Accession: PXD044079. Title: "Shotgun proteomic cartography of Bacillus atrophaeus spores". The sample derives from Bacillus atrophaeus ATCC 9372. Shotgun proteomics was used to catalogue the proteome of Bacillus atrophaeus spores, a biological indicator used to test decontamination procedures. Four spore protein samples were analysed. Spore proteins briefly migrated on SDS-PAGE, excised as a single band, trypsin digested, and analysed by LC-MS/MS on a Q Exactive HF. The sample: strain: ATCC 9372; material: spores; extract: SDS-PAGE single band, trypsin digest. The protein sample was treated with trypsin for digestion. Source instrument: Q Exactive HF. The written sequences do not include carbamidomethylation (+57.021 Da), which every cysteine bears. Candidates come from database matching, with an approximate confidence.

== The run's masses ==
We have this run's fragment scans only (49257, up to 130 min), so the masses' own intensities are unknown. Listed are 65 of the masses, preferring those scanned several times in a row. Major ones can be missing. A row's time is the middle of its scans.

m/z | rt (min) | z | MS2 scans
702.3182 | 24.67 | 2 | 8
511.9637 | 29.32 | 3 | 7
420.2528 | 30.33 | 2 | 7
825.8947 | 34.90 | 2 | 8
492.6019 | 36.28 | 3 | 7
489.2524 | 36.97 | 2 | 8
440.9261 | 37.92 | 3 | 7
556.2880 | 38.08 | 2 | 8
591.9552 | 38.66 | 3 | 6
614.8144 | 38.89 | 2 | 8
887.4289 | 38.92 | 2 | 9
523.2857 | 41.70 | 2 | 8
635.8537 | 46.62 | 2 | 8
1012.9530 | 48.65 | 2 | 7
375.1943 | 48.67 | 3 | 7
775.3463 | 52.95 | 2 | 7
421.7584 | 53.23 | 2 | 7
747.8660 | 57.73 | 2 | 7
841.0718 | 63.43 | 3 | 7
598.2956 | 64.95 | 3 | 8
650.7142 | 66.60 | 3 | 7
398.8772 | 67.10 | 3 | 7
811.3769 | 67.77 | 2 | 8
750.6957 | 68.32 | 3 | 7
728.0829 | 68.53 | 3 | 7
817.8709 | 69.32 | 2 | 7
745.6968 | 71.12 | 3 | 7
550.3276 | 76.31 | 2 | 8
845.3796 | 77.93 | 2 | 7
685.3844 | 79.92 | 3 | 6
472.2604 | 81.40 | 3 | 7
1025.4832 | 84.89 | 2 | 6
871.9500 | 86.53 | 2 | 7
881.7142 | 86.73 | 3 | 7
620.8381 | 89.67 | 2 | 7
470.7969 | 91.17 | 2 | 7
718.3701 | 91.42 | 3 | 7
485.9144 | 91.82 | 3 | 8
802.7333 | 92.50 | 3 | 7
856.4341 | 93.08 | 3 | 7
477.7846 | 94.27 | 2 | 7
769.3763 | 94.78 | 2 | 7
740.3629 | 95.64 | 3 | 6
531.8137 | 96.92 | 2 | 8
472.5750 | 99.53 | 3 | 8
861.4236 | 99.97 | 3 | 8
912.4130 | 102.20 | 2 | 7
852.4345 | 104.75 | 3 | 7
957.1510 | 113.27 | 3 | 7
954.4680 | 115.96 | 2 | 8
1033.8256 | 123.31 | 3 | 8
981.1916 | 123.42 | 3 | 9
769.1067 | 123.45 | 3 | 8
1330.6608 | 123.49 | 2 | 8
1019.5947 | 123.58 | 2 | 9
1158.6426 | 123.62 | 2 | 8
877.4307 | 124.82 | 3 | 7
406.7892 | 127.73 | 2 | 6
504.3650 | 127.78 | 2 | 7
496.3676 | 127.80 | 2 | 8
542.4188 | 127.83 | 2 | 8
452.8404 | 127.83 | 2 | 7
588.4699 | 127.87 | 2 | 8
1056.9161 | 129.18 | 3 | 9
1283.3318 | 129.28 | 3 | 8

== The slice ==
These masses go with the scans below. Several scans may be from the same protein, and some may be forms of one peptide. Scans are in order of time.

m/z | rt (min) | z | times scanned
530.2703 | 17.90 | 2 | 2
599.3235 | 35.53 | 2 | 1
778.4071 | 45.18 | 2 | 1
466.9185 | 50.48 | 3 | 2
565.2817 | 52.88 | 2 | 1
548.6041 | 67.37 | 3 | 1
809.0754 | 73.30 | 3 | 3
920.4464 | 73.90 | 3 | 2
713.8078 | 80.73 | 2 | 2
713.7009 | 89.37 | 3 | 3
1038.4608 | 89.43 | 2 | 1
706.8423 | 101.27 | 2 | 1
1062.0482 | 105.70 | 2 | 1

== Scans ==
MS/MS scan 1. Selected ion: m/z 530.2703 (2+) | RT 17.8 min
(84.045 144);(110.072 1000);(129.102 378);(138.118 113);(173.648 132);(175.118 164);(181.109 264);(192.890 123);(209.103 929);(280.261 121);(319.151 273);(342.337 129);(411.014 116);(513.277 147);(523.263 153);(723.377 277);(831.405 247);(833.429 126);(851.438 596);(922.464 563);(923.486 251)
Peak labels:
175.118 → y1
523.263 → y4
723.377 → y6
851.438 → y7
922.464 → y8
209.103 → b2
833.429 → y7-H2O
319.151 → b3-H2O
181.109 → a2
84.045 → immonium Q-NH3
110.072 → immonium H
Likeliest peptide: HAQSIGYQR
Reliability: 0.99
Not ruled out: -
Source protein: Thiol oxidation management factor putative acetyltransferase (BATR1942_03385, A0ABN3Z6Q2)

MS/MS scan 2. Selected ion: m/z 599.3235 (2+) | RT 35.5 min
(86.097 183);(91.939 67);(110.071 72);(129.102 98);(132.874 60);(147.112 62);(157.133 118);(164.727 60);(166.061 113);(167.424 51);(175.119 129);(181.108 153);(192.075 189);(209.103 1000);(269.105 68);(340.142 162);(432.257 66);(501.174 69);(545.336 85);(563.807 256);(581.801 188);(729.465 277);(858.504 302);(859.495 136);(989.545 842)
Peak labels:
175.119 → y1
432.257 → y3
545.336 → y4
729.465 → y6
858.504 → y7
989.545 → y8
563.807 → y9^2+
209.103 → b2
340.142 → b3
181.108 → a2
269.105 → int. HM
86.097 → immonium L/I
110.071 → immonium H
Likeliest peptide: AHMEALLKER
Reliability: 0.99
Not ruled out: -
Source protein: Thiol oxidation management factor putative acetyltransferase (BATR1942_03385, A0ABN3Z6Q2)

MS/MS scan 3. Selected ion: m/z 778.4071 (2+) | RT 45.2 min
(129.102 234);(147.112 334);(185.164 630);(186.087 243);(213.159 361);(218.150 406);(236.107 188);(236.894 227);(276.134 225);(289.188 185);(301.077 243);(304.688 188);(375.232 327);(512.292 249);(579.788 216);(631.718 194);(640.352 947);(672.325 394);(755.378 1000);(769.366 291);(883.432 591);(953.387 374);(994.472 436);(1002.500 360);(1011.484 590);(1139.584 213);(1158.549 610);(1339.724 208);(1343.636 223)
Peak labels: no ion series assigned
Likeliest peptide: unidentified

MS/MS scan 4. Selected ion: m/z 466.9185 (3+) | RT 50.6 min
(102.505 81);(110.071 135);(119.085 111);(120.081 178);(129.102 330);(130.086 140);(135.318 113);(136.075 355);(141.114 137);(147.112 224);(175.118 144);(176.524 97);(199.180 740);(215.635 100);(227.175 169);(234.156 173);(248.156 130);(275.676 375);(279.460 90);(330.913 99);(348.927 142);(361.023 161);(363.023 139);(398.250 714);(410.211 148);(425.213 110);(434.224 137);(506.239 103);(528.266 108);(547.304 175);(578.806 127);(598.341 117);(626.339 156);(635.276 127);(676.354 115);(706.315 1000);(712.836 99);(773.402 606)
Peak labels:
147.112 → y1
434.224 → y4
547.304 → y5
676.354 → y6
773.402 → y7
398.250 → b3
248.156 → b4^2+
626.339 → b5
129.102 → y1-H2O
130.086 → y1-NH3
Likeliest peptide: LRQPMPELTGEK
Reliability: 0.99
Not ruled out: -
Source protein: Thiol-disulfide isomerase (BATR1942_04880, A0ABN3Z8N4)

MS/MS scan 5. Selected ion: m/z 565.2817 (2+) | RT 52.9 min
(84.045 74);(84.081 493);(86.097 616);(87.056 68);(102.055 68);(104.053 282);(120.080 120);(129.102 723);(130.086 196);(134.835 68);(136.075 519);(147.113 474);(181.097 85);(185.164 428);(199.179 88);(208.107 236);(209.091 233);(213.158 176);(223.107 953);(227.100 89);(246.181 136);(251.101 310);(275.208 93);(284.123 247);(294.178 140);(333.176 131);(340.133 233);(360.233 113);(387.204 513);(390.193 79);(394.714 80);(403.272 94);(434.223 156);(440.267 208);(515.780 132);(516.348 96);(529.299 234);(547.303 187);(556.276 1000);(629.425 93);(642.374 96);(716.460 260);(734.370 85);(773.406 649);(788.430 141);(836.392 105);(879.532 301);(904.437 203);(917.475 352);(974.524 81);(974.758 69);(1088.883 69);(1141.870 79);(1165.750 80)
Against scan 4, this peptide measures about 269.18 Da lighter. Recurring here: scan 4's y1, y4, y5 and y7.
Peak labels:
147.113 → y1
333.176 → y3
434.223 → y4
547.303 → y5
773.406 → y7
387.204 → y7^2+
904.437 → y8
129.102 → y1-H2O
130.086 → y1-NH3
529.299 → y5-H2O
208.107 → b2-H2O
209.091 → b2-NH3
340.133 → b3-NH3
836.392 → b8-H2O
556.276 → parent-H2O^2+
227.100 → int. PE
84.045 → immonium E-H2O
84.081 → immonium K-NH3
86.097 → immonium L/I
102.055 → immonium E
104.053 → immonium M
Likeliest peptide: QPMPELTGEK
Reliability: 0.99
Not ruled out: -
Source protein: Thiol-disulfide isomerase (BATR1942_04880, A0ABN3Z8N4)

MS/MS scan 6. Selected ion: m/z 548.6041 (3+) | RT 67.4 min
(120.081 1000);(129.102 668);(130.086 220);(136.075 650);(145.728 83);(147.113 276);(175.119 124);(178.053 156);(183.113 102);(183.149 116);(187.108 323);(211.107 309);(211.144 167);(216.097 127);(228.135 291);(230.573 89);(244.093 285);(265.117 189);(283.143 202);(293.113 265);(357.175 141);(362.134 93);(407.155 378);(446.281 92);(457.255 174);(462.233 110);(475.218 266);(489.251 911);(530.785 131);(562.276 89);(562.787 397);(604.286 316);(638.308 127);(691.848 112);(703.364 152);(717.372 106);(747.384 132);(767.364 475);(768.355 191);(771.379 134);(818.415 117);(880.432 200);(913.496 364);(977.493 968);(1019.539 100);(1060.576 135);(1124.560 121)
Peak labels:
147.113 → y1
638.308 → y5
767.364 → y6
880.432 → y7
977.493 → y8
489.251 → y8^2+
1124.560 → y9
562.787 → y9^2+
228.135 → b2
357.175 → b3
129.102 → y1-H2O
130.086 → y1-NH3
703.364 → y6-CH4SO
913.496 → y8-CH4SO
457.255 → y8-CH4SO^2+
530.785 → y9-CH4SO^2+
211.107 → b2-NH3
183.149 → int. PI-CO
211.144 → int. PI
216.097 → int. NE-CO
244.093 → int. NE
265.117 → int. EY-CO
293.113 → int. EY
407.155 → int. NEY
120.081 → immonium F
136.075 → immonium Y
Likeliest peptide: LNEYFPIEEM(ox)KSK
Reliability: 0.99
Not ruled out: -
Source protein: Thiol oxidation management factor putative acetyltransferase (BATR1942_03385, A0ABN3Z6Q2)

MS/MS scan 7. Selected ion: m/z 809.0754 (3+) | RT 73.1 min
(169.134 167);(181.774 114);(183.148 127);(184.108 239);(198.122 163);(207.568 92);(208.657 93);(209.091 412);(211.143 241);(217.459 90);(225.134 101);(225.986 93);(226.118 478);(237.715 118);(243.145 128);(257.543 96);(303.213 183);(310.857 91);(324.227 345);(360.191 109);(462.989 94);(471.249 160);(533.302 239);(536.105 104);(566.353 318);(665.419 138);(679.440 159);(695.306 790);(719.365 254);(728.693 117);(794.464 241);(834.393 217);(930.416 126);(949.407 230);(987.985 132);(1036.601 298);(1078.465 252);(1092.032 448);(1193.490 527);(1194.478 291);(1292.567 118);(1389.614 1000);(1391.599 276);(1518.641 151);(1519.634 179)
Peak labels:
303.213 → y2
533.302 → y4
719.365 → y6
360.191 → y6^2+
834.393 → y7
949.407 → y8
1078.465 → y9
1193.490 → y10
1292.567 → y11
1389.614 → y12
695.306 → y12^2+
1518.641 → y13
930.416 → y16^2+
1092.032 → y19^2+
243.145 → b2
679.440 → b6
1036.601 → b9
225.134 → b2-H2O
226.118 → b2-NH3
183.148 → int. PI-CO
211.143 → int. PI
324.227 → int. PIL
566.353 → int. PILLE
665.419 → int. PILLEV
1519.634 → y13 M+1
Likeliest peptide: NKPILLEVEPVDEDDADTEKR
Reliability: 0.99
Not ruled out: -
Source protein: Thiol oxidation management factor putative acetyltransferase (BATR1942_03385, A0ABN3Z6Q2)

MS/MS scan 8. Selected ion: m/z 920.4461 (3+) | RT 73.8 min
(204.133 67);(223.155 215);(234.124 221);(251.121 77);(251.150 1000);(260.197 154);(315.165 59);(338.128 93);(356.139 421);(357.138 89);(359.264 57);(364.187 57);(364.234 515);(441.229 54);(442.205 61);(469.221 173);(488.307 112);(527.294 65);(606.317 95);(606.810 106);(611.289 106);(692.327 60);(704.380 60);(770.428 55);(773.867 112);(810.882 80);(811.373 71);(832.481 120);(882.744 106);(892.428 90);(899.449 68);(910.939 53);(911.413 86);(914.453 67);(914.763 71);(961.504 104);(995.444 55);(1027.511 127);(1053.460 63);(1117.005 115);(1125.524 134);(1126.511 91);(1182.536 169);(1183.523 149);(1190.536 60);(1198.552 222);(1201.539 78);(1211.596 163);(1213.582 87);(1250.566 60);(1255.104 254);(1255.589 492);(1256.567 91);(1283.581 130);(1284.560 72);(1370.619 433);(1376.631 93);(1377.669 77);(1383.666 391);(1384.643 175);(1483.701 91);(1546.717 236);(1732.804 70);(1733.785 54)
Peak labels:
260.197 → y2
359.264 → y3
488.307 → y4
704.380 → y6
832.481 → y7
961.504 → y8
1211.596 → y10
606.317 → y10^2+
1383.666 → y12
692.327 → y12^2+
1546.717 → y13
773.867 → y13^2+
1732.804 → y14
995.444 → y16^2+
1117.005 → y18^2+
1198.552 → y19^2+
1255.104 → y20^2+
882.744 → y21^3+
251.150 → b2
364.234 → b3
527.294 → b4
770.428 → b6
899.449 → b7
1027.511 → b8
1213.582 → b9
1250.566 → b20^2+
441.229 → b7-H2O^2+
223.155 → a2
914.453 → parent-H2O^3+
914.763 → parent-NH3^3+
Likeliest peptide: IHIYKDEQWYGDSYEKTDEVLK
Reliability: 0.99
Not ruled out: -
Source protein: Thiol oxidation management factor putative acetyltransferase (BATR1942_03385, A0ABN3Z6Q2)

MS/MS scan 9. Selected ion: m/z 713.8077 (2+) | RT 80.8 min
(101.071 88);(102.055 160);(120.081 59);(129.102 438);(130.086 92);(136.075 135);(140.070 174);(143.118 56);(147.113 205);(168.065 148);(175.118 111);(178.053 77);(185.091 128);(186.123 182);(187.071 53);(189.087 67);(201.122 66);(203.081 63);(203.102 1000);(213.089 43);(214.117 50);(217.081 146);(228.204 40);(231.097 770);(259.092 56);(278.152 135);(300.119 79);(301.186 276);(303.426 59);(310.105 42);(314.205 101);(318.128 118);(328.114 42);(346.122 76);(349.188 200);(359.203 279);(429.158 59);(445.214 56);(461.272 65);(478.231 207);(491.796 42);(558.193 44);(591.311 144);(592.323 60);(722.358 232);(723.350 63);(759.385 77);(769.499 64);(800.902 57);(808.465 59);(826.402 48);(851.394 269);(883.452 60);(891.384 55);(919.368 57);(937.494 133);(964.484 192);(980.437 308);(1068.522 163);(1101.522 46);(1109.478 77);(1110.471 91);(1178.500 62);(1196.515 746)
Peak labels:
147.113 → y1
278.152 → y2
349.188 → y3
478.231 → y4
591.311 → y5
722.358 → y6
851.394 → y7
980.437 → y8
1109.478 → y9
1196.515 → y10
231.097 → b2
318.128 → b3
129.102 → y1-H2O
130.086 → y1-NH3
1178.500 → y10-H2O
213.089 → b2-H2O
300.119 → b3-H2O
429.158 → b4-H2O
203.102 → a2
189.087 → int. ES-CO
217.081 → int. ES
259.092 → int. EE
328.114 → int. ESE-H2O
346.122 → int. ESE
102.055 → immonium E
1110.471 → y9 M+1
Likeliest peptide: TESEEEMLEAMK
Reliability: 0.99
Not ruled out: -
Source protein: Thiol oxidation management factor putative acetyltransferase (BATR1942_03385, A0ABN3Z6Q2)

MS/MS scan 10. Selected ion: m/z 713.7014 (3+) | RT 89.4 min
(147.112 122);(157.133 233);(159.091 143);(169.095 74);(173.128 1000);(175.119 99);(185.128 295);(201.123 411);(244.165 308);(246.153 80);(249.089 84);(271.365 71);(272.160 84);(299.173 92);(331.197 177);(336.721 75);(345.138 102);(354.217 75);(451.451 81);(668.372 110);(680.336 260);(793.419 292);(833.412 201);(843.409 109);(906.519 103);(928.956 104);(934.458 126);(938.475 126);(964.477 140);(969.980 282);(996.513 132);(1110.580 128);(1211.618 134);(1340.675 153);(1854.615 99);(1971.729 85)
Peak labels:
147.112 → y1
244.165 → y2
331.197 → y3
680.336 → y5
793.419 → y6
906.519 → y7
934.458 → y15^2+
969.980 → y16^2+
201.123 → b2
272.160 → b3
173.128 → a2
157.133 → int. LA-CO
185.128 → int. LA
345.138 → int. TNE
159.091 → immonium W
Likeliest peptide: SLATNEVNKM(ox)EILYWSPK
Reliability: 0.90
Not ruled out: -
Source protein: Thiol oxidation management factor putative acetyltransferase (BATR1942_03385, A0ABN3Z6Q2)

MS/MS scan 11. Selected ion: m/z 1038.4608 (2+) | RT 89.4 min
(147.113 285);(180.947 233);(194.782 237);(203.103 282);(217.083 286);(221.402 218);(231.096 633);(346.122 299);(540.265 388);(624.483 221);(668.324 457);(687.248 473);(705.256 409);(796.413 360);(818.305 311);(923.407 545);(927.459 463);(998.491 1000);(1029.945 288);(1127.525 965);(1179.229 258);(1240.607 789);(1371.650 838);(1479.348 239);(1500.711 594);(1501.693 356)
Compared with scan 9, this peptide measures about 649.31 Da heavier. Shared peaks include scan 9's b2 and y1. Moved by the same mass: that scan's y2 to 927.459 (y7 here), y3 to 998.491 (y8 here), y4 to 1127.525 (y9 here), y5 to 1240.607 (y10 here), y6 to 1371.650 (y11 here).
Peak labels:
147.113 → y1
540.265 → y4
668.324 → y5
796.413 → y6
927.459 → y7
998.491 → y8
1127.525 → y9
1240.607 → y10
1371.650 → y11
1500.711 → y12
923.407 → y15^2+
231.096 → b2
705.256 → b6
687.248 → b6-H2O
203.103 → a2
1029.945 → parent-NH3^2+
217.083 → int. ES
346.122 → int. ESE
Likeliest peptide: TESEEEMLEAMKQTYEK
Reliability: 0.99
Not ruled out: -
Source protein: Thiol oxidation management factor putative acetyltransferase (BATR1942_03385, A0ABN3Z6Q2)

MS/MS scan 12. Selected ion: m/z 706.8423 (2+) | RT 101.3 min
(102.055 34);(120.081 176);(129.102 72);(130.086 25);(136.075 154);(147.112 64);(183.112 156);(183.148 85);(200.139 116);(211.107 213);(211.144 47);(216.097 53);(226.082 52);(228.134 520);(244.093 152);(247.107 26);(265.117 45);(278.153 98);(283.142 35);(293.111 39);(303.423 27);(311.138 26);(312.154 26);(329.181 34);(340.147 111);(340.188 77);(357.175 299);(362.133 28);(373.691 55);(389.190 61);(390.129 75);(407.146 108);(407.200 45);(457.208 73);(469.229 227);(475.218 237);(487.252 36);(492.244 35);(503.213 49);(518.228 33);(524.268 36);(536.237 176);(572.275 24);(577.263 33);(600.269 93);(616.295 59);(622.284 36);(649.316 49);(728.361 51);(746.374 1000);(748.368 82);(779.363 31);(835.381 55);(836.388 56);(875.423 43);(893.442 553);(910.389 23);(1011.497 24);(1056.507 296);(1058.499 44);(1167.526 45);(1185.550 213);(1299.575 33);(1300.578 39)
Against scan 6, the neutral mass is about 231.12 Da lighter. The peaks in common include that scan's b2, b3 and y1. Shifted by that mass, divided by the ion's charge: that scan's y6 to 536.237 (y4 here), y7 to 649.316 (y5 here), y8 to 746.374 (y6 here), y8^2+ to 373.691 (y6^2+ here), y9 to 893.442 (y7 here).
Peak labels:
147.112 → y1
278.153 → y2
407.200 → y3
536.237 → y4
649.316 → y5
746.374 → y6
373.691 → y6^2+
893.442 → y7
1056.507 → y8
1185.550 → y9
1299.575 → y10
228.134 → b2
357.175 → b3
129.102 → y1-H2O
130.086 → y1-NH3
389.190 → y3-H2O
518.228 → y4-H2O
728.361 → y6-H2O
875.423 → y7-H2O
1167.526 → y9-H2O
211.107 → b2-NH3
340.147 → b3-NH3
503.213 → b4-NH3
200.139 → a2
329.181 → a3
183.148 → int. PI-CO
211.144 → int. PI
216.097 → int. NE-CO
226.082 → int. NE-H2O
244.093 → int. NE
265.117 → int. EY-CO
283.142 → int. YF-CO
293.111 → int. EY
311.138 → int. YF
340.188 → int. PIE
390.129 → int. EEM
469.229 → int. PIEE
487.252 → int. FPIE
600.269 → int. PIEEM
102.055 → immonium E
120.081 → immonium F
136.075 → immonium Y
1300.578 → y10 M+1
Likeliest peptide: LNEYFPIEEMK
Reliability: 0.99
Not ruled out: -
Source protein: Thiol oxidation management factor putative acetyltransferase (BATR1942_03385, A0ABN3Z6Q2)

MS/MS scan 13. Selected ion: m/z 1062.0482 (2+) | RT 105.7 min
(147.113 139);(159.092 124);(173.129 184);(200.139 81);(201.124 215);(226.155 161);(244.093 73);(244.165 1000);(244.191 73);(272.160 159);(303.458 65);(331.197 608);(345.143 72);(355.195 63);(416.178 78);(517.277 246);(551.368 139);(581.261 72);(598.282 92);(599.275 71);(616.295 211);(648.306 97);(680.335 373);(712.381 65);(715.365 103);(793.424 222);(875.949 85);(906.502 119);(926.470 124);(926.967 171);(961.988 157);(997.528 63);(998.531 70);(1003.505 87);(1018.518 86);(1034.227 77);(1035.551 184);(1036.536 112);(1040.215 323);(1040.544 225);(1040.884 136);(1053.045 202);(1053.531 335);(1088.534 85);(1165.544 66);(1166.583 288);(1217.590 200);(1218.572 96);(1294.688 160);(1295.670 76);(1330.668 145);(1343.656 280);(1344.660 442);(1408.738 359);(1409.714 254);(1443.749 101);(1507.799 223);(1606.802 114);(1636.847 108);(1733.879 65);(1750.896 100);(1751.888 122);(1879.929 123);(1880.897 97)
Relative to scan 10, the neutral mass is about 16.00 Da lighter. Recurring here: scan 10's b2, b3, y1, y2, y3, y5, y6 and y7. Moved by the same mass, divided by the ion's charge: that scan's y15^2+ to 926.470, y16^2+ to 961.988.
Peak labels:
147.113 → y1
244.165 → y2
331.197 → y3
517.277 → y4
680.335 → y5
793.424 → y6
906.502 → y7
1035.551 → y8
1166.583 → y9
1294.688 → y10
1408.738 → y11
1507.799 → y12
1636.847 → y13
1750.896 → y14
875.949 → y14^2+
926.470 → y15^2+
961.988 → y16^2+
1018.518 → y17^2+
201.124 → b2
272.160 → b3
616.295 → b6
715.365 → b7
1088.534 → b10
1217.590 → b11
1330.668 → b12
1443.749 → b13
1606.802 → b14
1879.929 → b16
226.155 → y2-H2O
1733.879 → y14-NH3
355.195 → b4-H2O
598.282 → b6-H2O
599.275 → b6-NH3
173.129 → a2
1053.045 → parent-H2O^2+
1053.531 → parent-NH3^2+
244.093 → int. NE
345.143 → int. TNE
416.178 → int. ATNE
159.092 → immonium W
926.967 → y15^2+ M+1
1751.888 → y14 M+1
Likeliest peptide: SLATNEVNKMEILYWSPK
Reliability: 0.99
Not ruled out: -
Source protein: Thiol oxidation management factor putative acetyltransferase (BATR1942_03385, A0ABN3Z6Q2)

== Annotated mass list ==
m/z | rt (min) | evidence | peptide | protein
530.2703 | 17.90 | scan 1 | HAQSIGYQR | Thiol oxidation management factor putative acetyltransferase (A0ABN3Z6Q2)
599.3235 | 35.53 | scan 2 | AHMEALLKER | Thiol oxidation management factor putative acetyltransferase (A0ABN3Z6Q2)
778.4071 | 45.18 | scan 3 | no label | -
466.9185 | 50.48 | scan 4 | LRQPMPELTGEK | Thiol-disulfide isomerase (A0ABN3Z8N4)
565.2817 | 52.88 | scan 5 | QPMPELTGEK | Thiol-disulfide isomerase (A0ABN3Z8N4)
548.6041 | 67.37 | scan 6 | LNEYFPIEEM(ox)KSK | Thiol oxidation management factor putative acetyltransferase (A0ABN3Z6Q2)
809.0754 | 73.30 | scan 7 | NKPILLEVEPVDEDDADTEKR | Thiol oxidation management factor putative acetyltransferase (A0ABN3Z6Q2)
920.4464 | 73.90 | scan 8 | IHIYKDEQWYGDSYEKTDEVLK | Thiol oxidation management factor putative acetyltransferase (A0ABN3Z6Q2)
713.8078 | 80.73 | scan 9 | TESEEEMLEAMK | Thiol oxidation management factor putative acetyltransferase (A0ABN3Z6Q2)
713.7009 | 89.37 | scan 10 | SLATNEVNKM(ox)EILYWSPK | Thiol oxidation management factor putative acetyltransferase (A0ABN3Z6Q2)
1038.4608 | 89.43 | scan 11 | TESEEEMLEAMKQTYEK | Thiol oxidation management factor putative acetyltransferase (A0ABN3Z6Q2)
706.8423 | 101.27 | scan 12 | LNEYFPIEEMK | Thiol oxidation management factor putative acetyltransferase (A0ABN3Z6Q2)
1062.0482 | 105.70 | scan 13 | SLATNEVNKMEILYWSPK | Thiol oxidation management factor putative acetyltransferase (A0ABN3Z6Q2)

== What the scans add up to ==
- Scans 1, 2, 6, 7, 8, 9, 10, 11, 12 and 13: 9 peptides of Thiol oxidation management factor putative acetyltransferase (BATR1942_03385, A0ABN3Z6Q2). These scans cover residues 7-29, 80-100, 111-119 and 121-177 of its 192 residues.
- Scans 4 and 5: 2 peptides of Thiol-disulfide isomerase (BATR1942_04880, A0ABN3Z8N4). These scans cover residues 3-14 of its 152 residues.